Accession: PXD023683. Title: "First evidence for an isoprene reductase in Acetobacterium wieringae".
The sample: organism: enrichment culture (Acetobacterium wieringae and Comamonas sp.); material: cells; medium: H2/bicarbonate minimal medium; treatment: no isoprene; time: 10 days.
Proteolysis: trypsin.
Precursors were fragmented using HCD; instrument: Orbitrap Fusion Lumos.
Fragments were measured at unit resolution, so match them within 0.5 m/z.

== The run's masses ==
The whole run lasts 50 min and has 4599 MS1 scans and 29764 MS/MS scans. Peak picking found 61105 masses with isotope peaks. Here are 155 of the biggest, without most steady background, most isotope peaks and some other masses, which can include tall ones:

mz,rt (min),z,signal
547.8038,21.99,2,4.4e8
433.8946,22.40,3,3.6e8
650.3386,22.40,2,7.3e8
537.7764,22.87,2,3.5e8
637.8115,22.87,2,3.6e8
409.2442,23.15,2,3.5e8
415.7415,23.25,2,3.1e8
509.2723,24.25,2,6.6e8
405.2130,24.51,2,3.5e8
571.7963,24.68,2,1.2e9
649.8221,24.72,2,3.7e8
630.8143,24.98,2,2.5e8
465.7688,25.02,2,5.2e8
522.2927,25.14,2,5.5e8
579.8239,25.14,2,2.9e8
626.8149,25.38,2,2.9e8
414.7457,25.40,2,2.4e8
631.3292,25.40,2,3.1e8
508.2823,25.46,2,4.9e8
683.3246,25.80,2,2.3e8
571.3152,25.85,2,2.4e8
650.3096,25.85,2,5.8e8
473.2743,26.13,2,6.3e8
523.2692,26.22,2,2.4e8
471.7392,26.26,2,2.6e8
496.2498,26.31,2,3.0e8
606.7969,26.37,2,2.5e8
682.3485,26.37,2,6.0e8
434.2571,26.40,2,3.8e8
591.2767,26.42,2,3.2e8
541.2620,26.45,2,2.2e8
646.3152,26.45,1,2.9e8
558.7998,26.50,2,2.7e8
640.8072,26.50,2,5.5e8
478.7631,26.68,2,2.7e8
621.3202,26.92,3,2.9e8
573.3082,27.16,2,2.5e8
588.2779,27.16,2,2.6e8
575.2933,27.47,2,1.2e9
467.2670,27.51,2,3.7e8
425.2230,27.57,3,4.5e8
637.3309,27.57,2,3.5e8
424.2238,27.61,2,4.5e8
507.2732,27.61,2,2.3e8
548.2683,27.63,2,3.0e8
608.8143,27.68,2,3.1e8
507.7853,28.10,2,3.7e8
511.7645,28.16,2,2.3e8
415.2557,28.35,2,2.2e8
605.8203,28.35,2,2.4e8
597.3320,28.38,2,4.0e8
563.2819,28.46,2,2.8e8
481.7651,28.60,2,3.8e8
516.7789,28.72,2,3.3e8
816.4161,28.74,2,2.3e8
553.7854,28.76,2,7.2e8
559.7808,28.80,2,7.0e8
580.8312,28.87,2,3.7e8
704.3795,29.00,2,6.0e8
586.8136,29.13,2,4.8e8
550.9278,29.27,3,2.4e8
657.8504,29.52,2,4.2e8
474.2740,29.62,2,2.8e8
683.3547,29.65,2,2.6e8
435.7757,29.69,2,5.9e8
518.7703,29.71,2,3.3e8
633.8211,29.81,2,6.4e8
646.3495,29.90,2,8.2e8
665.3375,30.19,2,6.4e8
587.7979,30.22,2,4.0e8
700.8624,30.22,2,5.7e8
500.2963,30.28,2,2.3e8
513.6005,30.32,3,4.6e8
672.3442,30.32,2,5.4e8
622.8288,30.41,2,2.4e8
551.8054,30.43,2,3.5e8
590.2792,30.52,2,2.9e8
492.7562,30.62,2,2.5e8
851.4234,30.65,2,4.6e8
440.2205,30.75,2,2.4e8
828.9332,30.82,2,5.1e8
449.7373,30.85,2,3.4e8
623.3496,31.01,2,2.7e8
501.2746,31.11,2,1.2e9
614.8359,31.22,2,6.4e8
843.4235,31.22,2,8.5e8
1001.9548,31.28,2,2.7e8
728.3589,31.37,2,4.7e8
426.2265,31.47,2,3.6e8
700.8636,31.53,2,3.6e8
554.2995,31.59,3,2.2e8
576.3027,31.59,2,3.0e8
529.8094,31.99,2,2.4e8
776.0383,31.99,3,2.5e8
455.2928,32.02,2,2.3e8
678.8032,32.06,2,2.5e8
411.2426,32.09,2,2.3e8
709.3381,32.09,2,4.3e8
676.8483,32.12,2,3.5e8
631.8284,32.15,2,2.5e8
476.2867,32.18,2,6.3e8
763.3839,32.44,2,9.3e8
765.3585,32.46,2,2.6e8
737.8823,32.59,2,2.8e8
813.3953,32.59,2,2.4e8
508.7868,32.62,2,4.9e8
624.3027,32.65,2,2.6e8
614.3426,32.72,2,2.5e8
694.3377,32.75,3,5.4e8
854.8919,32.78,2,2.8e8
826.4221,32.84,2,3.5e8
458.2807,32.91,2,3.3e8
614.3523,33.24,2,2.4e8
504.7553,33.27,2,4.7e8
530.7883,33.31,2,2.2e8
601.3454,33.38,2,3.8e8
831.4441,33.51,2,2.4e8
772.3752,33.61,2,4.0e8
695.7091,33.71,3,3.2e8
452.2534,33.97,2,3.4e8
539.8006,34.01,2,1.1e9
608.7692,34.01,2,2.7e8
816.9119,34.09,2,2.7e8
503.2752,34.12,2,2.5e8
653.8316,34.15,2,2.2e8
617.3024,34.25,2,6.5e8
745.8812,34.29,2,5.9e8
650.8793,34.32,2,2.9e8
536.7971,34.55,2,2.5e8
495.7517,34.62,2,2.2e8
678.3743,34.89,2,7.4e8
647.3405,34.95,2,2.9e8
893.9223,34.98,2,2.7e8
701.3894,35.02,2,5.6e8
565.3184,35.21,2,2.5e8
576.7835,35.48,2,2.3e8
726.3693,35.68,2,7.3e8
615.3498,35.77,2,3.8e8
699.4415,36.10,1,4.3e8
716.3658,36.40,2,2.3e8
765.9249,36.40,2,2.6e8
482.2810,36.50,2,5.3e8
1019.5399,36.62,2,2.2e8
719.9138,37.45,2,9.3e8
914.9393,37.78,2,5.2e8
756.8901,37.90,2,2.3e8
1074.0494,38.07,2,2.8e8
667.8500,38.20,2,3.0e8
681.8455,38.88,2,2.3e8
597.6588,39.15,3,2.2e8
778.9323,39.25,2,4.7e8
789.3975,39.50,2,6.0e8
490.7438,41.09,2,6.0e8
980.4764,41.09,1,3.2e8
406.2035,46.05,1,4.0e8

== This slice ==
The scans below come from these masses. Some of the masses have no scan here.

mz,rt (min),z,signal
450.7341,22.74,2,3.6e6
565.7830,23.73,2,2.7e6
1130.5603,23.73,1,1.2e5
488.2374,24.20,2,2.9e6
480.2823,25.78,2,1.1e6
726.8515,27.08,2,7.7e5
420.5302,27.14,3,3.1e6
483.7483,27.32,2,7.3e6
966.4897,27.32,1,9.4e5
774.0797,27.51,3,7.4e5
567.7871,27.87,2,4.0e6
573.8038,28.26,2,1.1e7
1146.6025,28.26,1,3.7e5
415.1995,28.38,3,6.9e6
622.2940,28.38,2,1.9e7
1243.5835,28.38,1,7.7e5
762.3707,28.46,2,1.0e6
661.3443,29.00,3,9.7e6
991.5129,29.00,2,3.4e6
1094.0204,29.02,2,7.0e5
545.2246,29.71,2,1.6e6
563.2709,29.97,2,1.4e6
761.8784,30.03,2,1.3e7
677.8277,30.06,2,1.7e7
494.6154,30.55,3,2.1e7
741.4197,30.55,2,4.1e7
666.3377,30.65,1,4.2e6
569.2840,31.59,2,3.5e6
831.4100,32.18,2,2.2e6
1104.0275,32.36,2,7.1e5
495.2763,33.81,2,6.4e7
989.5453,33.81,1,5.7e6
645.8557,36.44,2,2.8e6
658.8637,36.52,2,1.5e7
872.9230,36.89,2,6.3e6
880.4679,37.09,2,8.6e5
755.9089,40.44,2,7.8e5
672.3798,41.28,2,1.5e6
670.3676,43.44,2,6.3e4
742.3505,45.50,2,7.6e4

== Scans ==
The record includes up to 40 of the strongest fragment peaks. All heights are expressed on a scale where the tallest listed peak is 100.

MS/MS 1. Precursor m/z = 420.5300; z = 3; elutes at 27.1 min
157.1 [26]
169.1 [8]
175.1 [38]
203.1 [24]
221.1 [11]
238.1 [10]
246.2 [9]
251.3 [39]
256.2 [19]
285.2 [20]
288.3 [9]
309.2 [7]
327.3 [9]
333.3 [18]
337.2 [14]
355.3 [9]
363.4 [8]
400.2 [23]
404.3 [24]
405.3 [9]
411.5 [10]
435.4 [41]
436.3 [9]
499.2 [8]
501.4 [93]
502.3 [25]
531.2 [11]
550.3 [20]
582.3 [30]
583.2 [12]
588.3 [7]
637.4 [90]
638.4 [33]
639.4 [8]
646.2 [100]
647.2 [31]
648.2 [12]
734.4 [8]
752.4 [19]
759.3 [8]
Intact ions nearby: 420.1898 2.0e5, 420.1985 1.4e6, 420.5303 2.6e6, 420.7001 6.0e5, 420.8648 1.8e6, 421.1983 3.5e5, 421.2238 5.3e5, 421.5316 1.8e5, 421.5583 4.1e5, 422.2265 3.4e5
Sequence: M(+15.99)HDMDIPASVK - firm, 98%
Assignments: 246.2 [y(2)], 251.3 [y(5)^2+], 285.2 [b(2)], 333.3 [y(3)], 400.2 [b(3)], 404.3 [y(4)], 405.3 [y(4) 13C], 501.4 [y(5)], 502.3 [y(5) 13C], 531.2 [b(4)], 646.2 [b(5)], 647.2 [b(5) 13C], 759.3 [b(6)]

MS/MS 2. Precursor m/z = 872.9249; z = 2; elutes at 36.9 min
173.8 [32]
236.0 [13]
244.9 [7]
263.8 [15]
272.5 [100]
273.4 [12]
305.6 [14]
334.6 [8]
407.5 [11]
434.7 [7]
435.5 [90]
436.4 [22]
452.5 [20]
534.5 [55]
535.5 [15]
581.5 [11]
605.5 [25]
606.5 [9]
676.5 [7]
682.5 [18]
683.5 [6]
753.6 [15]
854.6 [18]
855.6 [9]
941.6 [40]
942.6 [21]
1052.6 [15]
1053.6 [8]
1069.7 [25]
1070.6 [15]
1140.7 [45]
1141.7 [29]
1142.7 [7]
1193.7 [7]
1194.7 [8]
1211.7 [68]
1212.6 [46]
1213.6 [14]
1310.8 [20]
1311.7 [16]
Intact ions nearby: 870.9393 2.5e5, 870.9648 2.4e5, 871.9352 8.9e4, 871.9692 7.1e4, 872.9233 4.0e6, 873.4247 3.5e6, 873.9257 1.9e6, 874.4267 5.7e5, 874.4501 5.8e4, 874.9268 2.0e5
Sequence: (+43.01)-EVYVAAQSTATEFSAK - good, 90%
Assignments: 407.5 [a(3)], 435.5 [b(3)], 436.4 [b(3) 13C], 452.5 [y(4)], 534.5 [b(4)], 581.5 [y(5)], 605.5 [b(5)], 676.5 [b(6)], 682.5 [y(6)], 683.5 [y(6) 13C], 753.6 [y(7)], 854.6 [y(8)], 855.6 [y(8) 13C], 941.6 [y(9)], 942.6 [y(9) 13C], 1052.6 [y(10)-17], 1053.6 [y(10)-17 13C], 1069.7 [y(10)], 1070.6 [y(10) 13C], 1140.7 [y(11)], 1141.7 [y(11) 13C], 1193.7 [y(12)-18], 1194.7 [y(12)-17], 1211.7 [y(12)], 1212.6 [y(12) 13C], 1310.8 [y(13)], 1311.7 [y(13) 13C]

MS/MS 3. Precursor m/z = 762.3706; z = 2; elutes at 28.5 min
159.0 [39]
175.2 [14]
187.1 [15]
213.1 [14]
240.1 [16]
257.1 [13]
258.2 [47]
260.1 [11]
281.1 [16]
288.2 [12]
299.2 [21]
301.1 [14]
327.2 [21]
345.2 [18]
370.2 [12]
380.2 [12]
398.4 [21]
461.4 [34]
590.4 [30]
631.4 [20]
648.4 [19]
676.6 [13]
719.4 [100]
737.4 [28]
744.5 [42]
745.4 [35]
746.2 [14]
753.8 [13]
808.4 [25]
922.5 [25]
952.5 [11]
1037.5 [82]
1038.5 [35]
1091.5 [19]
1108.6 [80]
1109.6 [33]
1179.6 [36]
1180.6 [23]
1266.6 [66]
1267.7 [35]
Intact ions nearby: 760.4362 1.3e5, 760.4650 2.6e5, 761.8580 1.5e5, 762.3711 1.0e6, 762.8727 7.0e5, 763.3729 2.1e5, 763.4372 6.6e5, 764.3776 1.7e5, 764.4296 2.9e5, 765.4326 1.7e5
Sequence: SAVSAAN(+0.98)NAFESVQK - fair, 75%; or SAVSAANN(+0.98)AFESVQK - speculative, 20%
Assignments, assuming the first: 159.0 [b(2)], 240.1 [b(3)-18], 257.1 [y(2)-18], 258.2 [b(3)], 327.2 [b(4)-18], 345.2 [b(4)], 398.4 [b(5)-18], 461.4 [y(4)], 590.4 [y(5) or y(11)^2+], 737.4 [y(6)], 808.4 [y(7)], 922.5 [y(8)], 1037.5 [y(9)], 1038.5 [y(9) 13C], 1091.5 [y(10)-17], 1108.6 [y(10)], 1109.6 [y(10) 13C], 1179.6 [y(11)], 1180.6 [y(11) 13C], 1266.6 [y(12)], 1267.7 [y(12) 13C]

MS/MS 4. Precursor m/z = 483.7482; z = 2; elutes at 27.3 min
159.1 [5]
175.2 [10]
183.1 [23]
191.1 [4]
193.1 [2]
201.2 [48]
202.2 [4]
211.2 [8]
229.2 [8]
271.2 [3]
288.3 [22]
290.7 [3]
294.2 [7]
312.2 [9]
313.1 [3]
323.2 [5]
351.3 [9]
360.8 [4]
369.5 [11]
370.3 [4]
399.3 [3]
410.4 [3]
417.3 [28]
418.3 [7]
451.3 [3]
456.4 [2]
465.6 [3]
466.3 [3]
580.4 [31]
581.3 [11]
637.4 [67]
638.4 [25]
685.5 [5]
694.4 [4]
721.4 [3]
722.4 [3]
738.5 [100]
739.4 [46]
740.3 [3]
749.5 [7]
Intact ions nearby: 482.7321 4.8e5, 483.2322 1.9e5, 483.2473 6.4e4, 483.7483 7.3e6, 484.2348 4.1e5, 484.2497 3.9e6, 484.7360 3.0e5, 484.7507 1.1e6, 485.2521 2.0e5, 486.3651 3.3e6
Sequence: EVTGYEIR - good, 95%
Assignments: 175.2 [y(1)], 201.2 [a(2)], 211.2 [b(2)-18], 229.2 [b(2)], 271.2 [y(2)-17], 288.3 [y(2)], 290.7 [y(4)^2+], 312.2 [b(3)-18], 399.3 [y(3)-18], 417.3 [y(3)], 418.3 [y(3) 13C], 580.4 [y(4)], 581.3 [y(4) 13C], 637.4 [y(5)], 638.4 [y(5) 13C], 721.4 [y(6)-17], 738.5 [y(6)], 739.4 [y(6) 13C]

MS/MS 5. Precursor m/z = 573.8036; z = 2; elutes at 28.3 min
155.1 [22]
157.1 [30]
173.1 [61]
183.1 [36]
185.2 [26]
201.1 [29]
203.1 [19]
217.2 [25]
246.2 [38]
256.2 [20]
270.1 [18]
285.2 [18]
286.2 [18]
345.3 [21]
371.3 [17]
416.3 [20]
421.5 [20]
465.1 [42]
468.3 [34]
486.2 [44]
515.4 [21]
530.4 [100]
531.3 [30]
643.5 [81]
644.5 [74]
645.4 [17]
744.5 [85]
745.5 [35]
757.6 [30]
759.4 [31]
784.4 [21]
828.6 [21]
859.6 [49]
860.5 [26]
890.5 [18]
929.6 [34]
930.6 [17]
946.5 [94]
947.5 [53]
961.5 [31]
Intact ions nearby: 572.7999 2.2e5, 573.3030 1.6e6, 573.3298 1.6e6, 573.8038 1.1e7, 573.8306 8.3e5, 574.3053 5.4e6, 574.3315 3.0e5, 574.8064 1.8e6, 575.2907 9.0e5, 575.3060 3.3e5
Sequence: EASDTINAVVK - firm, 99%
Assignments: 173.1 [a(2)], 183.1 [b(2)-18], 201.1 [b(2)], 246.2 [y(2)], 270.1 [b(3)-18], 345.3 [y(3)], 416.3 [y(4)], 421.5 [y(8)-18^2+], 486.2 [b(5)-18], 530.4 [y(5)], 531.3 [y(5) 13C], 643.5 [y(6)], 744.5 [y(7)], 745.5 [y(7) 13C], 784.4 [b(8)-18], 859.6 [y(8)], 860.5 [y(8) 13C], 946.5 [y(9)], 947.5 [y(9) 13C]

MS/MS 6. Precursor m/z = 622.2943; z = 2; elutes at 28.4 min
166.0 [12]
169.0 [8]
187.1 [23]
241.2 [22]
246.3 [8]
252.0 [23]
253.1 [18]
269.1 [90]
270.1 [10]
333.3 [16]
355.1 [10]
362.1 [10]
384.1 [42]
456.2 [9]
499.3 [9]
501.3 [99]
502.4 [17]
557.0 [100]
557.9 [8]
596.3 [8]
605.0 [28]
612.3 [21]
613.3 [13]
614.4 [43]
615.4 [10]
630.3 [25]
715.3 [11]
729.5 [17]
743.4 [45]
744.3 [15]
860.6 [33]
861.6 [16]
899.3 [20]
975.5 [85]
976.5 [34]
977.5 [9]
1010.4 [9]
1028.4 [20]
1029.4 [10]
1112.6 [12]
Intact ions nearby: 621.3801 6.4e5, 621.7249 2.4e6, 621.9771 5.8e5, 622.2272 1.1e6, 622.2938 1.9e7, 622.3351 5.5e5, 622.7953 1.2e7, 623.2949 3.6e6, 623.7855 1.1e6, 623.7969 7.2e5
Compared with scan 1, the neutral mass is about 15.99 Da lighter. Recurring here: scan 1's y(2), y(3) and y(5). Shifted by that mass: scan 1's b(2) to 269.1, b(3) to 384.1, b(5) to 630.3, b(6) to 743.4.
Sequence: MHDMDIPASVK - firm, 99%
Assignments: 241.2 [a(2)], 246.3 [y(2)], 269.1 [b(2)], 333.3 [y(3)], 384.1 [b(3)], 456.2 [b(8)^2+], 501.3 [y(5)], 502.4 [y(5) 13C], 557.0 [y(10)^2+], 596.3 [y(6)-18], 612.3 [b(5)-18], 614.4 [y(6)], 615.4 [y(6) 13C], 630.3 [b(5)], 729.5 [y(7)], 743.4 [b(6)], 744.3 [b(6) 13C], 860.6 [y(8)], 861.6 [y(8) 13C], 975.5 [y(9)], 976.5 [y(9) 13C], 1112.6 [y(10)]

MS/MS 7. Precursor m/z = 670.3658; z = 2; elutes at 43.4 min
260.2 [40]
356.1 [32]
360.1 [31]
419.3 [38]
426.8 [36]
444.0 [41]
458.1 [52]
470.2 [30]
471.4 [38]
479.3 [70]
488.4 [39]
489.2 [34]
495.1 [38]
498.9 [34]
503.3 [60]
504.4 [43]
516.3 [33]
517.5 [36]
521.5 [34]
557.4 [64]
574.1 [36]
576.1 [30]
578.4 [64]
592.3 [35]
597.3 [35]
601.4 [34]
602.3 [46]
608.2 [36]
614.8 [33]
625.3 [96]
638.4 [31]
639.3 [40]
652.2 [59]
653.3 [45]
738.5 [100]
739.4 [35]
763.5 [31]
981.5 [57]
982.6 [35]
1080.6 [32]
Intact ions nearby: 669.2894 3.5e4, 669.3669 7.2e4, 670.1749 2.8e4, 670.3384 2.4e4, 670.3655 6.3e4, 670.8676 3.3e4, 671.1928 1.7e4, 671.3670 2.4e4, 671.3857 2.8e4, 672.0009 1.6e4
Sequence: (-17.03)-QLDYVLHEVLK - firm, 99%
Assignments: 260.2 [y(2)], 419.3 [y(7)^2+], 470.2 [y(4)-18], 488.4 [y(4)], 503.3 [b(4)], 602.3 [b(5)], 614.8 [y(10)^2+], 625.3 [y(5)], 738.5 [y(6)], 739.4 [y(6) 13C], 981.5 [b(8)], 982.6 [b(8) 13C], 1080.6 [b(9)]

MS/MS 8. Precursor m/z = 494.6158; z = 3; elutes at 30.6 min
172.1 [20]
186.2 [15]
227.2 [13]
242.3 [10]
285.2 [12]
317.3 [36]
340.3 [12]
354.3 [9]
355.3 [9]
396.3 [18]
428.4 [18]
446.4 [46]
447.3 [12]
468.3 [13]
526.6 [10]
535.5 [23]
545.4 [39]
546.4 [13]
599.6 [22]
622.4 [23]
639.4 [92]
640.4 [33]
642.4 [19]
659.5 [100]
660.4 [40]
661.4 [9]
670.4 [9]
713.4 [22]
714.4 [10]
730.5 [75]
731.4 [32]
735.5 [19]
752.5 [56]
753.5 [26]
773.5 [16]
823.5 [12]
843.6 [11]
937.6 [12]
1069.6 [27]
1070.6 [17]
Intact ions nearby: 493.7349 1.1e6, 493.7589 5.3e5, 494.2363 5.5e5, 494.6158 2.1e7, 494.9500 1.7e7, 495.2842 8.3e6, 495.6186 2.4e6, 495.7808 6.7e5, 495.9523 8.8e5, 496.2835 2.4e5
Sequence: GNLKPEIANVEGLK - firm, 99%
Assignments: 172.1 [b(2)], 242.3 [y(2)-18], 285.2 [b(3)], 317.3 [y(3)], 396.3 [b(4)-17], 428.4 [y(4)-18], 446.4 [y(4)], 447.3 [y(4) 13C], 535.5 [y(10)^2+], 545.4 [y(5)], 546.4 [y(5) 13C], 599.6 [y(11)^2+], 622.4 [b(6)-17], 639.4 [b(6)], 640.4 [b(6) 13C], 642.4 [y(6)-17], 659.5 [y(6)], 660.4 [y(6) 13C], 730.5 [y(7)], 731.4 [y(7) 13C], 735.5 [b(7)-17], 752.5 [b(7)], 753.5 [b(7) 13C], 823.5 [b(8)], 843.6 [y(8)], 937.6 [b(9)], 1069.6 [y(10)], 1070.6 [y(10) 13C]

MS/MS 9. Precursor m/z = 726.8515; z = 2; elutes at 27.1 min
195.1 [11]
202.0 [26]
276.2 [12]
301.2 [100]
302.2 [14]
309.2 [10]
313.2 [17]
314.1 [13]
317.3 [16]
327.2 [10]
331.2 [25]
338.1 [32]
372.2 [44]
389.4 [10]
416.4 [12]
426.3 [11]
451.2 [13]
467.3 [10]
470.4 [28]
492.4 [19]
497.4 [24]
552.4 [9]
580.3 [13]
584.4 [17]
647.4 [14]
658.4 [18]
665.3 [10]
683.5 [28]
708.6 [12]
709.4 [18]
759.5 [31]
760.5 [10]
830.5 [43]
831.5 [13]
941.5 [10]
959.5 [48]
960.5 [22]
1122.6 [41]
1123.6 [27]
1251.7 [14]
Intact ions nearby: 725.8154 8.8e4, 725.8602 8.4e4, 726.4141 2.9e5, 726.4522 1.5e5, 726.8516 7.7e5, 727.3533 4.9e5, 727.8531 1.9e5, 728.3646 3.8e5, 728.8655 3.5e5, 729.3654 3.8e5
Sequence: NSEYEATNQVGLK - firm, 99%
Assignments: 202.0 [b(2)], 313.2 [b(3)-18], 317.3 [y(3)], 331.2 [b(3)], 416.4 [y(4)], 658.4 [y(6)], 759.5 [y(7)], 760.5 [y(7) 13C], 830.5 [y(8)], 831.5 [y(8) 13C], 941.5 [y(9)-18], 959.5 [y(9)], 960.5 [y(9) 13C], 1122.6 [y(10)], 1123.6 [y(10) 13C], 1251.7 [y(11)]

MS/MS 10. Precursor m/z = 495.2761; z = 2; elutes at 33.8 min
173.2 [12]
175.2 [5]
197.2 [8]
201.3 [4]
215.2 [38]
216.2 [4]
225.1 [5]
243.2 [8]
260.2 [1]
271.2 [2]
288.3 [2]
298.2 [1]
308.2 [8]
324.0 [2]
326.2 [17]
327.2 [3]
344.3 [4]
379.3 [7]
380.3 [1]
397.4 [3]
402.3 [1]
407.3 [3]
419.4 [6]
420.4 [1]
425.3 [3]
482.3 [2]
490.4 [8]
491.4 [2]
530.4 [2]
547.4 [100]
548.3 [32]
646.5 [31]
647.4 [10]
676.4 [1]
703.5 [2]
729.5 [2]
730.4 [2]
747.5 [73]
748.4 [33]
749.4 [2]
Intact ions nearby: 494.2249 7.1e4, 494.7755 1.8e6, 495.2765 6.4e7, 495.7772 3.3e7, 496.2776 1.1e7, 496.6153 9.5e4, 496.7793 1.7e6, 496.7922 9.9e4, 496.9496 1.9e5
Sequence: EITVGAMLR - firm, 99%
Assignments: 175.2 [y(1)], 215.2 [a(2)], 225.1 [b(2)-18], 243.2 [b(2)], 271.2 [y(2)-17], 288.3 [y(2)], 326.2 [b(3)-18], 344.3 [b(3)], 419.4 [y(3)], 420.4 [y(3) 13C], 425.3 [b(4)-18], 482.3 [b(5)-18], 490.4 [y(4)], 491.4 [y(4) 13C], 547.4 [y(5)], 548.3 [y(5) 13C], 646.5 [y(6)], 647.4 [y(6) 13C], 747.5 [y(7)], 748.4 [y(7) 13C]

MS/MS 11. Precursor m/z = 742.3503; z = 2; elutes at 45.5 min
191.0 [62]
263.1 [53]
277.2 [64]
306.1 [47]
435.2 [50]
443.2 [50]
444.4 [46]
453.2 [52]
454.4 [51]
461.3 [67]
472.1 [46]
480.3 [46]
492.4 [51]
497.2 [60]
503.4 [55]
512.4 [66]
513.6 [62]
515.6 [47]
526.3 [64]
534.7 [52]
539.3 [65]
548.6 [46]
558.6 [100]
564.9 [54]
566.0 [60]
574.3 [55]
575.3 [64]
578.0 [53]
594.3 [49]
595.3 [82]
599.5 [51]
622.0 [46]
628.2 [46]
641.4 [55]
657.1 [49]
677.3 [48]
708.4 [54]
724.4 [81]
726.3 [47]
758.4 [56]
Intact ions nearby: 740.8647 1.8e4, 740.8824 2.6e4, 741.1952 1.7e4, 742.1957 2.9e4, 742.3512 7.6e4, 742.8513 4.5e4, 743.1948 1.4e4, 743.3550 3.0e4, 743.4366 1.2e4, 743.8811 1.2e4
Sequence: EFLATDVIAAFDGD - firm, 99%
Assignments: 191.0 [y(2)], 277.2 [b(2)], 306.1 [y(3)], 453.2 [y(4)], 461.3 [b(4)], 595.3 [y(6)], 708.4 [y(7)]

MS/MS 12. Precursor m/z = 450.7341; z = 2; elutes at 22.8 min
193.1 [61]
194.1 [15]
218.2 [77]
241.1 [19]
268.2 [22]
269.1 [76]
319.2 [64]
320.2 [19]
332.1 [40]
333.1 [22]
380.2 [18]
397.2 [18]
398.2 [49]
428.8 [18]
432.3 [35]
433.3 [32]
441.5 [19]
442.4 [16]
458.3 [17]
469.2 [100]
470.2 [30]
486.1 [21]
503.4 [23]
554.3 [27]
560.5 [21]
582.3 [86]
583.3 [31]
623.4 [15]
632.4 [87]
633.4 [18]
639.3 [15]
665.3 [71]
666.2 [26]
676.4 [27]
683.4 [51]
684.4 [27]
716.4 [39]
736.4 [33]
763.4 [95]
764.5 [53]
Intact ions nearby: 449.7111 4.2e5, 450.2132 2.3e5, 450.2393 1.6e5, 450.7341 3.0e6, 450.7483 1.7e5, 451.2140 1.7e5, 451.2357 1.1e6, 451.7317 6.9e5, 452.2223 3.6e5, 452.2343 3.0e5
Sequence: HMEAITAK - firm, 99%
Assignments: 218.2 [y(2)], 241.1 [a(2)], 269.1 [b(2)], 319.2 [y(3)], 380.2 [b(3)-18], 398.2 [b(3)], 432.3 [y(4)], 469.2 [b(4)], 470.2 [b(4) 13C], 503.4 [y(5)], 554.3 [a(5)], 582.3 [b(5)], 583.3 [b(5) 13C], 632.4 [y(6)], 633.4 [y(6) 13C], 665.3 [b(6)-18], 666.2 [b(6)-18 13C], 683.4 [b(6)], 684.4 [b(6) 13C], 736.4 [b(7)-18], 763.4 [y(7)], 764.5 [y(7) 13C]

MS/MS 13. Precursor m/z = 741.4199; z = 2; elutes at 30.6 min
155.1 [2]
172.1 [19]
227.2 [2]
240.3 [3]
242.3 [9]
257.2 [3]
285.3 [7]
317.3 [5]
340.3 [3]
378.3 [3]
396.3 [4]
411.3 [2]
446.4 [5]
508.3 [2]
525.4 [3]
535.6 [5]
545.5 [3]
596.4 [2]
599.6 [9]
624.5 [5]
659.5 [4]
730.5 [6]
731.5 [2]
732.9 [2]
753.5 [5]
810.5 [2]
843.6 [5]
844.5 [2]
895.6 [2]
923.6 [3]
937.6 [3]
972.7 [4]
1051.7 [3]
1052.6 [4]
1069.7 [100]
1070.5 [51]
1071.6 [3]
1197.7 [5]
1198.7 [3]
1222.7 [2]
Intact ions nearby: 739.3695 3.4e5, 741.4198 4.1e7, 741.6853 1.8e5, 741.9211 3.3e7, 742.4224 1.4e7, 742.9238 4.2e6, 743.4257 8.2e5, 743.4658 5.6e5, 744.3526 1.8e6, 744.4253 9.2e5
The same neutral mass as scan 8, at another charge and at about the same time. Shared peaks include that scan's y(4), y(5), y(6), y(7), y(8), y(10), y(10)^2+ and y(11)^2+.
Sequence: GNLKPEIANVEGLK - firm, 99%
Assignments: 155.1 [b(2)-17], 172.1 [b(2)], 242.3 [y(2)-18], 257.2 [a(3)], 285.3 [b(3)], 317.3 [y(3)], 396.3 [b(4)-17], 446.4 [y(4)], 535.6 [y(10)^2+], 545.5 [y(5)], 599.6 [y(11)^2+], 659.5 [y(6)], 730.5 [y(7)], 731.5 [y(7) 13C], 843.6 [y(8)], 844.5 [y(8) 13C], 937.6 [b(9)], 972.7 [y(9)], 1051.7 [y(10)-18], 1052.6 [y(10)-17], 1069.7 [y(10)], 1070.5 [y(10) 13C], 1197.7 [y(11)], 1198.7 [y(11) 13C], 1222.7 [b(12)]

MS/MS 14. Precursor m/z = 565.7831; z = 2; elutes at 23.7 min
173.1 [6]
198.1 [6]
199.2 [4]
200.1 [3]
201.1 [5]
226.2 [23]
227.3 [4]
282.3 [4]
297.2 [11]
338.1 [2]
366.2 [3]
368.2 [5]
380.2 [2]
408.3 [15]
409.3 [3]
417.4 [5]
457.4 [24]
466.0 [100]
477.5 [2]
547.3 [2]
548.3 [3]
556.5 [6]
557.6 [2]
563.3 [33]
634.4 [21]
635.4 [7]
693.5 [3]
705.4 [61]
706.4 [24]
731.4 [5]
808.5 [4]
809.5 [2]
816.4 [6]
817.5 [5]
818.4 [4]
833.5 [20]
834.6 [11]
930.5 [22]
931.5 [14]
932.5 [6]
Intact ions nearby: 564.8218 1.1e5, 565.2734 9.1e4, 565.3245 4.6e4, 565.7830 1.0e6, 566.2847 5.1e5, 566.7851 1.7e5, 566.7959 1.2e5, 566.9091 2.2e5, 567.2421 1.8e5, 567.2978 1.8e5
Sequence: AEPQAAPQYR - firm, 99%
Assignments: 173.1 [a(2)], 201.1 [b(2)], 338.1 [y(2)], 417.4 [y(7)^2+], 466.0 [y(8)^2+], 563.3 [y(4)], 634.4 [y(5)], 635.4 [y(5) 13C], 705.4 [y(6)], 706.4 [y(6) 13C], 816.4 [y(7)-17], 833.5 [y(7)], 834.6 [y(7) 13C], 930.5 [y(8)], 931.5 [y(8) 13C]

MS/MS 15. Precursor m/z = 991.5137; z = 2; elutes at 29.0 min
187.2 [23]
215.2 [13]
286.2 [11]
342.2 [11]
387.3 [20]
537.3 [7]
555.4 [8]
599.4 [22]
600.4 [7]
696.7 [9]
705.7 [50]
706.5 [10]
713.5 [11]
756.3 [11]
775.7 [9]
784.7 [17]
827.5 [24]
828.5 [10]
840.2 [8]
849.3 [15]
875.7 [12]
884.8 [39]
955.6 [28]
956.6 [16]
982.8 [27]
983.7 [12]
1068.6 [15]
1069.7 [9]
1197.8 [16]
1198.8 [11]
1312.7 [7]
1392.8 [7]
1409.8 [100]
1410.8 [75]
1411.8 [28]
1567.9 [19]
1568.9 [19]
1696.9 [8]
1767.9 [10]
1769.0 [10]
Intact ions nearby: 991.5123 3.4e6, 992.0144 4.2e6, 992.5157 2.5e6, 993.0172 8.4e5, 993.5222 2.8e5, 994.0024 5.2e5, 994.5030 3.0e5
Sequence: TIAEGTPDEIKNNPDVIR - firm, 99%
Assignments: 187.2 [a(2)], 215.2 [b(2)], 286.2 [b(3)], 387.3 [y(3)], 555.4 [b(6)-18], 599.4 [y(5)], 600.4 [y(5) 13C], 705.7 [y(12)^2+], 713.5 [y(6)], 756.3 [y(13)^2+], 775.7 [y(14)-18^2+], 784.7 [y(14)^2+], 827.5 [y(7)], 828.5 [y(7) 13C], 840.2 [y(15)-18^2+], 849.3 [y(15)^2+], 884.8 [y(16)^2+], 955.6 [y(8)], 956.6 [y(8) 13C], 982.8 [p-18^2+], 1068.6 [y(9)], 1069.7 [y(9) 13C], 1197.8 [y(10)], 1198.8 [y(10) 13C], 1312.7 [y(11)], 1392.8 [y(12)-17], 1409.8 [y(12)], 1410.8 [y(12) 13C], 1567.9 [y(14)], 1568.9 [y(14) 13C], 1696.9 [y(15)], 1767.9 [y(16)], 1769.0 [y(16) 13C]

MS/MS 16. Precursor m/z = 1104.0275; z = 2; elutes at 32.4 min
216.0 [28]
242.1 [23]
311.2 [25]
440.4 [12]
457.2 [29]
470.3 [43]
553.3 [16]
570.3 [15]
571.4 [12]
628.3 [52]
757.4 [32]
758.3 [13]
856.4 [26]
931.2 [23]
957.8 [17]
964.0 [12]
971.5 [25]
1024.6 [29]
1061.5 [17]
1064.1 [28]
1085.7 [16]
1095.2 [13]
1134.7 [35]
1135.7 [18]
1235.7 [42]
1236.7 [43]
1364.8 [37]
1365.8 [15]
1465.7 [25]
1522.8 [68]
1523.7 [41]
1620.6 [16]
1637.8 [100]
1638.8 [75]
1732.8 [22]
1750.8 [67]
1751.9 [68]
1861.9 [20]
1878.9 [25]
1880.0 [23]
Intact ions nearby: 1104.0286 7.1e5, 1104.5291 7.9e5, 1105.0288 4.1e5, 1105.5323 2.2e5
Sequence: NTLQLDGTETYDVEGDLAPR - firm, 99%
Assignments: 216.0 [b(2)], 311.2 [b(3)-18], 440.4 [b(4)-17], 457.2 [b(4)], 553.3 [b(5)-17 or y(5)-18], 570.3 [b(5)], 628.3 [y(6)], 757.4 [y(7)], 758.3 [y(7) 13C], 856.4 [y(8)], 931.2 [y(17)-18^2+], 971.5 [y(9)], 1095.2 [p-18^2+], 1134.7 [y(10)], 1135.7 [y(10) 13C], 1235.7 [y(11)], 1236.7 [b(11)], 1364.8 [y(12)], 1365.8 [y(12) 13C], 1465.7 [y(13)], 1522.8 [y(14)], 1523.7 [y(14) 13C], 1620.6 [y(15)-17], 1637.8 [y(15)], 1638.8 [y(15) 13C], 1732.8 [y(16)-18], 1750.8 [y(16)], 1751.9 [y(16) 13C], 1861.9 [y(17)-17], 1878.9 [y(17)], 1880.0 [y(17) 13C]

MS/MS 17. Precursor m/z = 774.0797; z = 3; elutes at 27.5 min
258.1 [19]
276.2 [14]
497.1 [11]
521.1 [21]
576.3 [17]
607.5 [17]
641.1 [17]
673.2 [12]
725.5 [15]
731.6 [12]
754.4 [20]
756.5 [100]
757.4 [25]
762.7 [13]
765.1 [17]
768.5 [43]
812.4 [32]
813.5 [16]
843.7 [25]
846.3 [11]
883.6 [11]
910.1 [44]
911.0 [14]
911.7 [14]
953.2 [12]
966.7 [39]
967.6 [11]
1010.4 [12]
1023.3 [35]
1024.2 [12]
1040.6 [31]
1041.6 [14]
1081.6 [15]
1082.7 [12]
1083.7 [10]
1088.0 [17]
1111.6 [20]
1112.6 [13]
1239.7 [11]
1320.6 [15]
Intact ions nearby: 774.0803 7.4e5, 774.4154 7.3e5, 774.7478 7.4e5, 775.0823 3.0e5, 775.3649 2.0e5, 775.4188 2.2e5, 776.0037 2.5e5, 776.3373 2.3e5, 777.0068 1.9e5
Sequence: EIIRDANVEAQAQKHDIIEK - firm, 99%
Assignments: 258.1 [y(2)-18], 276.2 [y(2)], 521.1 [b(9)^2+], 641.1 [y(11)^2+], 754.4 [y(6)], 812.4 [b(7)], 813.5 [b(7) 13C], 843.7 [b(15)-18^2+], 883.6 [a(8)], 910.1 [b(16)^2+], 966.7 [b(17)^2+], 1023.3 [b(18)^2+], 1040.6 [b(9)], 1041.6 [b(9) 13C], 1081.6 [y(9)], 1082.7 [y(9) 13C], 1111.6 [b(10)], 1112.6 [b(10) 13C], 1239.7 [b(11)]

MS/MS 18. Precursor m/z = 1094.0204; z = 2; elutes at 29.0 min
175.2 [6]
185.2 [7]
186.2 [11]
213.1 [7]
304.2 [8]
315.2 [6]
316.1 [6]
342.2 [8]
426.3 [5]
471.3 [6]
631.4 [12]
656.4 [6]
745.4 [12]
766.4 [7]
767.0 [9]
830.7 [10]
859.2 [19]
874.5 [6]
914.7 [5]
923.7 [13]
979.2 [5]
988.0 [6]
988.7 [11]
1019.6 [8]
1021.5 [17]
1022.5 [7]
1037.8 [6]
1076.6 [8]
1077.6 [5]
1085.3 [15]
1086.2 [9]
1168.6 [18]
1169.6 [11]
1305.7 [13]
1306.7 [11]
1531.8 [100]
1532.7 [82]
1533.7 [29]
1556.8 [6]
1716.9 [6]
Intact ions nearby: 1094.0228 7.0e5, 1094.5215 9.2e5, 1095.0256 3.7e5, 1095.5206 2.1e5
Sequence: IVEEGKPEHFFENPTEER - firm, 99%
Assignments: 175.2 [y(1)], 185.2 [a(2)], 213.1 [b(2)], 304.2 [y(2)], 342.2 [b(3)], 471.3 [b(4)], 631.4 [y(5)], 656.4 [b(6)], 745.4 [y(6)], 766.4 [y(12)^2+], 830.7 [y(13)^2+], 859.2 [y(14)^2+], 874.5 [y(7)], 914.7 [y(15)-18^2+], 923.7 [y(15)^2+], 979.2 [y(16)-18^2+], 988.0 [y(16)^2+], 1019.6 [b(9)], 1021.5 [y(8)], 1022.5 [y(8) 13C], 1037.8 [y(17)^2+], 1085.3 [p-18^2+], 1168.6 [y(9)], 1169.6 [y(9) 13C], 1305.7 [y(10)], 1306.7 [y(10) 13C], 1531.8 [y(12)], 1532.7 [y(12) 13C], 1556.8 [b(13)], 1716.9 [y(14)]

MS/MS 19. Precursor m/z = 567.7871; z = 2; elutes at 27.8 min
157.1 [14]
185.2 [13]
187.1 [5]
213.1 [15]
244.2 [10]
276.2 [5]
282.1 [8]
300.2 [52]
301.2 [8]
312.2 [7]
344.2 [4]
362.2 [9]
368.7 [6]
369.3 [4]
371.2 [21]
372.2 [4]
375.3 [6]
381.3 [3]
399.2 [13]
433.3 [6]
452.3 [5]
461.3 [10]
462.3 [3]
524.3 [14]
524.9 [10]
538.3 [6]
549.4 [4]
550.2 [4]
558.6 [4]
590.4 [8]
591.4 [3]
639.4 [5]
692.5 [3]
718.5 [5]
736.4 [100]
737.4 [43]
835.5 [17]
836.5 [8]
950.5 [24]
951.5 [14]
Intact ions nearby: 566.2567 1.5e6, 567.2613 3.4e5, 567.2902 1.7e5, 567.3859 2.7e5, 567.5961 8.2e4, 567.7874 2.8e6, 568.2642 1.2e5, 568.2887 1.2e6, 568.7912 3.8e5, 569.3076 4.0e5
Sequence: SPDVPTYVEK - firm, 99%
Assignments: 157.1 [a(2)], 185.2 [b(2)], 276.2 [y(2)], 282.1 [b(3)-18], 300.2 [b(3)], 368.7 [y(6)^2+], 371.2 [a(4)], 375.3 [y(3)], 381.3 [b(4)-18], 399.2 [b(4)], 524.3 [y(9)^2+], 538.3 [y(4)], 639.4 [y(5)], 718.5 [y(6)-18], 736.4 [y(6)], 737.4 [y(6) 13C], 835.5 [y(7)], 836.5 [y(7) 13C], 950.5 [y(8)], 951.5 [y(8) 13C]

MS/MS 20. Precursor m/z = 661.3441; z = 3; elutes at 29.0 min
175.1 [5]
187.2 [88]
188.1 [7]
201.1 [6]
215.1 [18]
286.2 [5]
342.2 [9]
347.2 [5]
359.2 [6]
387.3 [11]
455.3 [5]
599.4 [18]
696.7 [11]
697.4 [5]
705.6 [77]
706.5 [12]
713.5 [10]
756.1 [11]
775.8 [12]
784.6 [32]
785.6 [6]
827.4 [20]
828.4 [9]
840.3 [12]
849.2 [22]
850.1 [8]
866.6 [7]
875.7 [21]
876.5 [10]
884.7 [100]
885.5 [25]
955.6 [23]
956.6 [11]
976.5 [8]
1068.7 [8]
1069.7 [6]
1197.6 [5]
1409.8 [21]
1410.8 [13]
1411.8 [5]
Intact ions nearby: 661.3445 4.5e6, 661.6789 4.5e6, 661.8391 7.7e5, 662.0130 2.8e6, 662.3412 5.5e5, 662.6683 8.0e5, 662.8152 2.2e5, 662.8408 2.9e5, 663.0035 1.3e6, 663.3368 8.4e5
The same neutral mass as scan 15, in a different charge state and at about the same time. Recurring here: scan 15's y(9), y(10), y(12), y(12)^2+, y(13)^2+, y(14)^2+, y(15)^2+ and y(16)^2+.
Sequence: TIAEGTPDEIKNNPDVIR - firm, 99%
Assignments: 175.1 [y(1)], 187.2 [a(2)], 215.1 [b(2)], 286.2 [b(3)], 387.3 [y(3)], 455.3 [b(5)-17], 599.4 [y(5)], 696.7 [y(12)-18^2+], 705.6 [y(12)^2+], 713.5 [y(6)], 756.1 [y(13)^2+], 784.6 [y(14)^2+], 827.4 [y(7)], 828.4 [y(7) 13C], 849.2 [y(15)^2+], 875.7 [y(16)-18^2+], 884.7 [y(16)^2+], 955.6 [y(8)], 956.6 [y(8) 13C], 1068.7 [y(9)], 1069.7 [y(9) 13C], 1197.6 [y(10)], 1409.8 [y(12)], 1410.8 [y(12) 13C]

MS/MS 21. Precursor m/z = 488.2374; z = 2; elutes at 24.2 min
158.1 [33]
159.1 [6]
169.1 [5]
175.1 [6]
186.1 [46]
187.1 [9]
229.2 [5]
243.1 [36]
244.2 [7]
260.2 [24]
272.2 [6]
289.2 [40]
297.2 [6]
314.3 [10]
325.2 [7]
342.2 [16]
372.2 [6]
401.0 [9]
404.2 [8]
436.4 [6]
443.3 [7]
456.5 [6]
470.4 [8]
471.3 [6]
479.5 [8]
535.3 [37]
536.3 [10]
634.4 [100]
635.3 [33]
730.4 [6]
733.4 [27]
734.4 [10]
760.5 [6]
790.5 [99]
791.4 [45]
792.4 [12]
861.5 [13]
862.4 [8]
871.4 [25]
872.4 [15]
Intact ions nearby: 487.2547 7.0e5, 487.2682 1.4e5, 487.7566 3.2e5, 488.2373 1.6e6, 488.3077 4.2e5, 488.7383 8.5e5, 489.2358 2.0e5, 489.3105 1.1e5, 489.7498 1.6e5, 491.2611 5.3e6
Sequence: NAGVVMDNR - firm, 99%
Assignments: 158.1 [a(2)], 169.1 [b(2)-17], 175.1 [y(1)], 186.1 [b(2)], 243.1 [b(3)], 272.2 [y(2)-17], 289.2 [y(2)], 314.3 [a(4)], 325.2 [b(4)-17], 342.2 [b(4)], 404.2 [y(3)], 479.5 [p-18^2+], 535.3 [y(4)], 536.3 [y(4) 13C], 634.4 [y(5)], 635.3 [y(5) 13C], 733.4 [y(6)], 734.4 [y(6) 13C], 790.5 [y(7)], 791.4 [y(7) 13C], 861.5 [y(8)], 862.4 [y(8) 13C]

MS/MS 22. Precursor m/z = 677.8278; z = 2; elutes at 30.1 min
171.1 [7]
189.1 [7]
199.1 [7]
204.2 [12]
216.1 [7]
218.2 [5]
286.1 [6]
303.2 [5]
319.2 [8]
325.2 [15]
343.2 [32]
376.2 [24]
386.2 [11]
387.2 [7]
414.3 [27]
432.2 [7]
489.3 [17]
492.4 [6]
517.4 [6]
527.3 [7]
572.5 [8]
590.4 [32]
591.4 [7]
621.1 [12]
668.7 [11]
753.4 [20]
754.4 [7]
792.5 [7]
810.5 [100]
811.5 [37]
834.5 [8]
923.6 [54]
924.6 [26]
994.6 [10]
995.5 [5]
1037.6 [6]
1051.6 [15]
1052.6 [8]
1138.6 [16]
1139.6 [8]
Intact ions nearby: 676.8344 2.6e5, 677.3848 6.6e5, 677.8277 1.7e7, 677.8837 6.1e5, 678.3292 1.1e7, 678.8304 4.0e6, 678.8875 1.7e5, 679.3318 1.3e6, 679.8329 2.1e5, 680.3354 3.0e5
Sequence: ESSGALGYTLGDGK - firm, 99%
Assignments: 189.1 [a(2)], 199.1 [b(2)-18], 204.2 [y(2)], 286.1 [b(3)-18], 319.2 [y(3)], 343.2 [b(4)-18], 376.2 [y(4)], 414.3 [b(5)-18], 432.2 [b(5)], 489.3 [y(5)], 527.3 [b(6)-18], 590.4 [y(6)], 591.4 [y(6) 13C], 668.7 [p-18^2+], 753.4 [y(7)], 754.4 [y(7) 13C], 792.5 [y(8)-18], 810.5 [y(8)], 811.5 [y(8) 13C], 923.6 [y(9)], 924.6 [y(9) 13C], 994.6 [y(10)], 995.5 [y(10) 13C], 1051.6 [y(11)], 1052.6 [y(11) 13C], 1138.6 [y(12)], 1139.6 [y(12) 13C]

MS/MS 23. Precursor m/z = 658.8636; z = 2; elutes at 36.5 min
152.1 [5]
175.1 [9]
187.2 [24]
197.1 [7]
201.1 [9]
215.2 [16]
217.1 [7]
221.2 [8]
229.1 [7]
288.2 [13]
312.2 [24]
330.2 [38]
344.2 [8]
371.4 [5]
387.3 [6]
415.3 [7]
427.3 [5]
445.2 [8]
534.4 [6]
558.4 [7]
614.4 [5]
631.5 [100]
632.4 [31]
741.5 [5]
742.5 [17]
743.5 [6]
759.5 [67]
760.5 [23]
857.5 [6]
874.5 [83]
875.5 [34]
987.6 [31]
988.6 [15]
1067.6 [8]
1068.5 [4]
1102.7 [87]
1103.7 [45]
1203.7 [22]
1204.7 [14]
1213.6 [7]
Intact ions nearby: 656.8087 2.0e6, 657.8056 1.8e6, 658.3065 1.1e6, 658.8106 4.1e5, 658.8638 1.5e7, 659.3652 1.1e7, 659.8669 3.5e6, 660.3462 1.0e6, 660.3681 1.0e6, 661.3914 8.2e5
Sequence: LTDLDQPFVLR - firm, 99%
Assignments: 175.1 [y(1)], 187.2 [a(2)], 197.1 [b(2)-18], 215.2 [b(2)], 288.2 [y(2)], 312.2 [b(3)-18], 330.2 [b(3)], 387.3 [y(3)], 415.3 [a(4)], 534.4 [y(4)], 558.4 [b(5)], 614.4 [y(5)-17], 631.5 [y(5)], 632.4 [y(5) 13C], 741.5 [y(6)-18], 742.5 [y(6)-17], 743.5 [y(6)-17 13C], 759.5 [y(6)], 760.5 [y(6) 13C], 857.5 [y(7)-17], 874.5 [y(7)], 875.5 [y(7) 13C], 987.6 [y(8)], 988.6 [y(8) 13C], 1102.7 [y(9)], 1103.7 [y(9) 13C], 1203.7 [y(10)], 1204.7 [y(10) 13C]

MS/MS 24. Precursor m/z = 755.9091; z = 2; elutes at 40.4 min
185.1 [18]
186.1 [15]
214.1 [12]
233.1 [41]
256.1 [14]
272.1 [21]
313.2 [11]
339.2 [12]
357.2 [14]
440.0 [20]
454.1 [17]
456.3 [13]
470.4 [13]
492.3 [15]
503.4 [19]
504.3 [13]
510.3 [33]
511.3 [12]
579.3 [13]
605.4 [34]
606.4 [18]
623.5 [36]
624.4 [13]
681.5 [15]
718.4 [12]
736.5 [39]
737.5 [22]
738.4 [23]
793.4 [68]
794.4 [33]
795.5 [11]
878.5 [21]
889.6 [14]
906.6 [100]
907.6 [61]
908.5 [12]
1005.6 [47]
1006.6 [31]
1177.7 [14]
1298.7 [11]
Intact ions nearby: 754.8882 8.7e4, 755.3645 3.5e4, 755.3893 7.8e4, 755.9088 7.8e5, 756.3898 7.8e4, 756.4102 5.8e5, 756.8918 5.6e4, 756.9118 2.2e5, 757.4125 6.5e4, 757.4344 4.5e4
Sequence: GVDHTILGIVGDTTL - firm, 99%
Assignments: 233.1 [y(2)], 272.1 [b(3)], 492.3 [b(5)-18], 503.4 [b(10)^2+], 510.3 [b(5)], 511.3 [b(5) 13C], 605.4 [y(6)], 606.4 [y(6) 13C], 623.5 [b(6)], 624.4 [b(6) 13C], 718.4 [y(7) or b(7)-18], 736.5 [b(7)], 737.5 [b(7) 13C], 793.4 [b(8)], 794.4 [b(8) 13C], 878.5 [a(9)], 906.6 [b(9)], 907.6 [b(9) 13C], 1005.6 [b(10)], 1006.6 [b(10) 13C], 1177.7 [b(12)]

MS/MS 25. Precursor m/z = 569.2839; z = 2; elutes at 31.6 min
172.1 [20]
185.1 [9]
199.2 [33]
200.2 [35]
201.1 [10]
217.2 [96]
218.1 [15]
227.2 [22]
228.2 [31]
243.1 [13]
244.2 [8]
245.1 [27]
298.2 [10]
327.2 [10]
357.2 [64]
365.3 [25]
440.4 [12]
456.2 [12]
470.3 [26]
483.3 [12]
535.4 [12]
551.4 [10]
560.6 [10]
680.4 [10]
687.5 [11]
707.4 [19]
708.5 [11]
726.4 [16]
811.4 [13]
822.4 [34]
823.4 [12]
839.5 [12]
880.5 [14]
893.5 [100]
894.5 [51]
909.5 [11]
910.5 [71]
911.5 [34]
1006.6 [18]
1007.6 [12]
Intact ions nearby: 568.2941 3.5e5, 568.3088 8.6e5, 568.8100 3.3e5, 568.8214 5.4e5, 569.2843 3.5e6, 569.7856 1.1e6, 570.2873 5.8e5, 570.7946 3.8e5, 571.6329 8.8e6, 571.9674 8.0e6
Sequence: MLADGDAVFAK - firm, 99%
Assignments: 200.2 [y(2)-18], 217.2 [a(2)], 227.2 [b(2)-18], 245.1 [b(2)], 298.2 [b(3)-18], 365.3 [y(3)], 470.3 [b(5)-18], 535.4 [y(5)], 560.6 [p-18^2+], 707.4 [y(7)], 708.5 [y(7) 13C], 822.4 [y(8)], 823.4 [y(8) 13C], 893.5 [y(9)], 894.5 [y(9) 13C], 1006.6 [y(10)], 1007.6 [y(10) 13C]

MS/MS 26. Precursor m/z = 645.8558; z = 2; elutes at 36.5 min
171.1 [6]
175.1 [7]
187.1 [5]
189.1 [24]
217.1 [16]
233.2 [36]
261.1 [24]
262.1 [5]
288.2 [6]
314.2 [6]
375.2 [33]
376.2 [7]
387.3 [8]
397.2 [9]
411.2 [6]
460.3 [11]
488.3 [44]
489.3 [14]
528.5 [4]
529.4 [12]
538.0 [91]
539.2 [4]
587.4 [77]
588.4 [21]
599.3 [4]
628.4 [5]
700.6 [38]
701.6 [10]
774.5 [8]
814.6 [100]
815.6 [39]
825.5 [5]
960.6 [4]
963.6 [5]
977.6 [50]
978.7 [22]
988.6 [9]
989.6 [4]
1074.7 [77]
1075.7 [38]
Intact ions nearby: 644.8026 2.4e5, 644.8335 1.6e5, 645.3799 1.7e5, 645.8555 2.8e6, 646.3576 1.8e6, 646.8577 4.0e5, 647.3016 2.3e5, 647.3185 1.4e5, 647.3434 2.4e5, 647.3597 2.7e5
Sequence: SEPYNIVTVLR - firm, 99%
Assignments: 175.1 [y(1)], 189.1 [a(2)], 217.1 [b(2)], 288.2 [y(2)], 314.2 [b(3)], 387.3 [y(3)], 488.3 [y(4)], 489.3 [y(4) 13C], 538.0 [y(9)^2+], 587.4 [y(5)], 588.4 [y(5) 13C], 700.6 [y(6)], 701.6 [y(6) 13C], 814.6 [y(7)], 815.6 [y(7) 13C], 960.6 [y(8)-17], 977.6 [y(8)], 978.7 [y(8) 13C], 1074.7 [y(9)], 1075.7 [y(9) 13C]

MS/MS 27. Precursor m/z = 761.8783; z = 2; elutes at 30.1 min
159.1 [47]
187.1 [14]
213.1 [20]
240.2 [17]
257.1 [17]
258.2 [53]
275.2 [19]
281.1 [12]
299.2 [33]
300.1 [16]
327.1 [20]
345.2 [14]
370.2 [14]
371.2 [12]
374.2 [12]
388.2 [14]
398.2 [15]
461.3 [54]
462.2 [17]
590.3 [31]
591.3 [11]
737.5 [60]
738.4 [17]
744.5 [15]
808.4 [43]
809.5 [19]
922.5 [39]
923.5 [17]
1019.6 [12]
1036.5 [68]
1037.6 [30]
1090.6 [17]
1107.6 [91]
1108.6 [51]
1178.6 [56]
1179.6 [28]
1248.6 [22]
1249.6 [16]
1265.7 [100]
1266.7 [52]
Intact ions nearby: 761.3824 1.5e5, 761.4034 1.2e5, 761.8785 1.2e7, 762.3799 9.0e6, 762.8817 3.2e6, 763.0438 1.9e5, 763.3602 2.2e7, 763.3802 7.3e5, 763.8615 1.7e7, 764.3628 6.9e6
Sequence: SAVSAANNAFESVQK - firm, 99%
Assignments: 159.1 [b(2)], 240.2 [b(3)-18], 257.1 [y(2)-18], 258.2 [b(3)], 275.2 [y(2)], 327.1 [b(4)-18], 345.2 [b(4)], 374.2 [y(3)], 388.2 [a(5)], 398.2 [b(5)-18], 461.3 [y(4)], 462.2 [y(4) 13C], 590.3 [y(5)], 591.3 [y(5) 13C], 737.5 [y(6)], 738.4 [y(6) 13C], 808.4 [y(7)], 809.5 [y(7) 13C], 922.5 [y(8)], 923.5 [y(8) 13C], 1019.6 [y(9)-17], 1036.5 [y(9)], 1037.6 [y(9) 13C], 1090.6 [y(10)-17], 1107.6 [y(10)], 1108.6 [y(10) 13C], 1178.6 [y(11)], 1179.6 [y(11) 13C], 1248.6 [b(13)], 1249.6 [b(13) 13C], 1265.7 [y(12)], 1266.7 [y(12) 13C]

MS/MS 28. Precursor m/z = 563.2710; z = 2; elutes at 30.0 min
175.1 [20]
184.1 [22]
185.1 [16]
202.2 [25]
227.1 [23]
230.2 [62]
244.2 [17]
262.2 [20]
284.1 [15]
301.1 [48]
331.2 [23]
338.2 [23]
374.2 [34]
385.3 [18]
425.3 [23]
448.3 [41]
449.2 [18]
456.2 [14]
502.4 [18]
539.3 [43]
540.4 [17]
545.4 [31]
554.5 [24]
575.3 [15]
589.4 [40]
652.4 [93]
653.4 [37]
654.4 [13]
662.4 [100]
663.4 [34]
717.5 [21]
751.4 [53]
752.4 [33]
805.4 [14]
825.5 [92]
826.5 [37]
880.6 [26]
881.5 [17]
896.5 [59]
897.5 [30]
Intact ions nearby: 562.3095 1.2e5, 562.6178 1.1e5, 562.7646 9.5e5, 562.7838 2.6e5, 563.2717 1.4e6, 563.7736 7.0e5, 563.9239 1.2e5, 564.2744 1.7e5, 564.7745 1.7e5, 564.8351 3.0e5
Sequence: NDAYTIAMAR - good, 90%
Assignments: 175.1 [y(1)], 202.2 [a(2)], 230.2 [b(2)], 284.1 [b(3)-17], 301.1 [b(3)], 448.3 [y(4)], 554.5 [p-18^2+], 662.4 [y(6)], 663.4 [y(6) 13C], 825.5 [y(7)], 826.5 [y(7) 13C], 880.6 [b(8)], 881.5 [b(8) 13C], 896.5 [y(8)], 897.5 [y(8) 13C]

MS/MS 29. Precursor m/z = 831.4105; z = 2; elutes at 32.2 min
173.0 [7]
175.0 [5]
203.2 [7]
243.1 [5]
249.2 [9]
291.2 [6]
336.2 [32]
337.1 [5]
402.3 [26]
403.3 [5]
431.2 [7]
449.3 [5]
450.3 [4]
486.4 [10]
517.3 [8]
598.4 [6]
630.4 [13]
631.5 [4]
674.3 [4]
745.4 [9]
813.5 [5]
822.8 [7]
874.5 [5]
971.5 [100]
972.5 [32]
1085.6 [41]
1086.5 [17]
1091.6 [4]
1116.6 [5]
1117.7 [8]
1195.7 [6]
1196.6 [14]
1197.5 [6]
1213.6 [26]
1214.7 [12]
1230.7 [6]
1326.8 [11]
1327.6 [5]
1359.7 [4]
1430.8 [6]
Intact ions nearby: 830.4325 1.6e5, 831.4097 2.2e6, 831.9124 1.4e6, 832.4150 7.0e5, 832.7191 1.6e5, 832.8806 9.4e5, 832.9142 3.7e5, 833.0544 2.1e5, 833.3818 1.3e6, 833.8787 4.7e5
Sequence: TAYLQNPEDIDGGIR - firm, 99%
Assignments: 173.0 [b(2)], 175.0 [y(1)], 336.2 [b(3)], 402.3 [y(4)], 403.3 [y(4) 13C], 431.2 [b(4)-18], 449.3 [b(4)], 486.4 [y(9)^2+], 517.3 [y(5)], 598.4 [y(11)-18^2+], 630.4 [y(6)], 631.5 [y(6) 13C], 674.3 [b(6)-17], 745.4 [y(7)], 874.5 [y(8)], 971.5 [y(9)], 972.5 [y(9) 13C], 1085.6 [y(10)], 1086.5 [y(10) 13C], 1117.7 [a(10)], 1195.7 [y(11)-18], 1196.6 [y(11)-17], 1197.5 [y(11)-17 13C], 1213.6 [y(11)], 1214.7 [y(11) 13C], 1326.8 [y(12)], 1327.6 [y(12) 13C]

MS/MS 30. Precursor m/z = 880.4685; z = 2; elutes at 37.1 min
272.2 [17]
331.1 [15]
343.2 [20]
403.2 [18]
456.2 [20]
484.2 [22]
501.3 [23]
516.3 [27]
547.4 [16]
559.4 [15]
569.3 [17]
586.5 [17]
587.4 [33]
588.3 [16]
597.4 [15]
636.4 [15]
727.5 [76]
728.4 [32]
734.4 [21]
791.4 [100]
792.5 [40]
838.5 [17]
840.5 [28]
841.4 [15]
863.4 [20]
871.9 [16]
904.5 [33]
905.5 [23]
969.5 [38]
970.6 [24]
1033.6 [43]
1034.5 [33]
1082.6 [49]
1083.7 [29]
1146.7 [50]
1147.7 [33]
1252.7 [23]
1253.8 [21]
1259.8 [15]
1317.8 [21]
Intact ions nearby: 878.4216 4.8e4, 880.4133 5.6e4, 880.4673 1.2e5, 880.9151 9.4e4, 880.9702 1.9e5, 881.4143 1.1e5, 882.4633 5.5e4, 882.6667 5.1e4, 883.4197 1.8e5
Sequence: INN(+0.98)TGLLEIPM(+15.99)GTTLR - tentative, 50%; or IN(+0.98)NTGLLEIPM(+15.99)GTTLR - speculative, 35%; or something unlisted - speculative, 15%
Assignments, assuming the first: 343.2 [b(3)], 484.2 [b(5)-17], 501.3 [b(5)], 547.4 [y(5)], 597.4 [b(6)-17], 727.5 [b(7)], 728.4 [b(7) 13C], 791.4 [y(7)], 792.5 [y(7) 13C], 838.5 [b(8)-18], 904.5 [y(8)], 905.5 [y(8) 13C], 969.5 [b(9)], 970.6 [b(9) 13C], 1033.6 [y(9)], 1034.5 [y(9) 13C], 1146.7 [y(10)], 1147.7 [y(10) 13C], 1252.7 [b(12)-18], 1253.8 [b(12)-18 13C], 1259.8 [y(11)]

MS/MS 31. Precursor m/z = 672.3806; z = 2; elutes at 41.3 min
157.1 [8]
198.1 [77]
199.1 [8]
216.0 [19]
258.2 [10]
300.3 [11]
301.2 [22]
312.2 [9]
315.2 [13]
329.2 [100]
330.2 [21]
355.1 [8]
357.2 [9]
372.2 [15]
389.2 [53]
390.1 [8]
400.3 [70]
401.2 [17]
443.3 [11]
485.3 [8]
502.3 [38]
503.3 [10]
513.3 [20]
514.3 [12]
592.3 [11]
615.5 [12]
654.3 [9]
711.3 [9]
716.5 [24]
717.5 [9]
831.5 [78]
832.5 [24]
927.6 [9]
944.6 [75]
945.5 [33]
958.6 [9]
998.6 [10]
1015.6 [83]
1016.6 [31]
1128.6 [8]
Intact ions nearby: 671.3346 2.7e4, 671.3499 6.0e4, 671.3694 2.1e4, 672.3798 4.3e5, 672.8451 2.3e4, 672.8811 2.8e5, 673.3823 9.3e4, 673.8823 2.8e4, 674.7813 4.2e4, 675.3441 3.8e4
Sequence: (+43.01)-TALAIDTIINQK - good, 90%
Assignments: 198.1 [b(2)-18], 216.0 [b(2)], 258.2 [y(2)-17], 301.2 [a(3)], 312.2 [b(3)-17], 329.2 [b(3)], 372.2 [a(4) or y(3)-17], 389.2 [y(3)], 390.1 [y(3) 13C], 400.3 [b(4)], 401.2 [b(4) 13C], 502.3 [y(4)], 503.3 [y(4) 13C], 513.3 [b(5)], 615.5 [y(5)], 711.3 [b(7)-18], 716.5 [y(6)], 717.5 [y(6) 13C], 831.5 [y(7)], 832.5 [y(7) 13C], 927.6 [y(8)-17 or a(9)], 944.6 [y(8)], 945.5 [y(8) 13C], 998.6 [y(9)-17], 1015.6 [y(9)], 1016.6 [y(9) 13C], 1128.6 [y(10)]

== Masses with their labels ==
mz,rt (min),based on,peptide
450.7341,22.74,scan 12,HMEAITAK
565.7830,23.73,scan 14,AEPQAAPQYR
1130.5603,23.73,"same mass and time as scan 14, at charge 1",AEPQAAPQYR
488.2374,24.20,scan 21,NAGVVMDNR
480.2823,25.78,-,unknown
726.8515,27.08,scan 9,NSEYEATNQVGLK
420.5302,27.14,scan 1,M(+15.99)HDMDIPASVK
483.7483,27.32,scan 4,EVTGYEIR
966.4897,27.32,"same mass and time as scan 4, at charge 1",EVTGYEIR
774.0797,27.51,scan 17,EIIRDANVEAQAQKHDIIEK
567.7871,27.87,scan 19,SPDVPTYVEK
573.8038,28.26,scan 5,EASDTINAVVK
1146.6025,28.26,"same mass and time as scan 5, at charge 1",EASDTINAVVK
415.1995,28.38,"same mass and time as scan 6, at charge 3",MHDMDIPASVK
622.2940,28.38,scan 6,MHDMDIPASVK
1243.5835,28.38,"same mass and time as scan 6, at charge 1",MHDMDIPASVK
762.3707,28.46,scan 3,SAVSAAN(+0.98)NAFESVQK (site uncertain)
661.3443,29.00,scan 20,TIAEGTPDEIKNNPDVIR
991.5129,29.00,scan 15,TIAEGTPDEIKNNPDVIR
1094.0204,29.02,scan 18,IVEEGKPEHFFENPTEER
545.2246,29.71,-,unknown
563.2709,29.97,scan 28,NDAYTIAMAR
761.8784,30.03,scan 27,SAVSAANNAFESVQK
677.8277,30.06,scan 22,ESSGALGYTLGDGK
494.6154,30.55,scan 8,GNLKPEIANVEGLK
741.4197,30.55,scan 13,GNLKPEIANVEGLK
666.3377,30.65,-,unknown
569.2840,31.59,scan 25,MLADGDAVFAK
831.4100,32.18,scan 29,TAYLQNPEDIDGGIR
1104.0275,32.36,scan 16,NTLQLDGTETYDVEGDLAPR
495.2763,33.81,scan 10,EITVGAMLR
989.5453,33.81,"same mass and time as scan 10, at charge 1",EITVGAMLR
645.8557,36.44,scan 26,SEPYNIVTVLR
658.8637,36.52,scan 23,LTDLDQPFVLR
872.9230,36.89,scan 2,(+43.01)-EVYVAAQSTATEFSAK
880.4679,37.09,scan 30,INN(+0.98)TGLLEIPM(+15.99)GTTLR (site uncertain)
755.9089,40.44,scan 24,GVDHTILGIVGDTTL
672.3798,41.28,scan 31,(+43.01)-TALAIDTIINQK
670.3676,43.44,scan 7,(-17.03)-QLDYVLHEVLK
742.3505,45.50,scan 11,EFLATDVIAAFDGD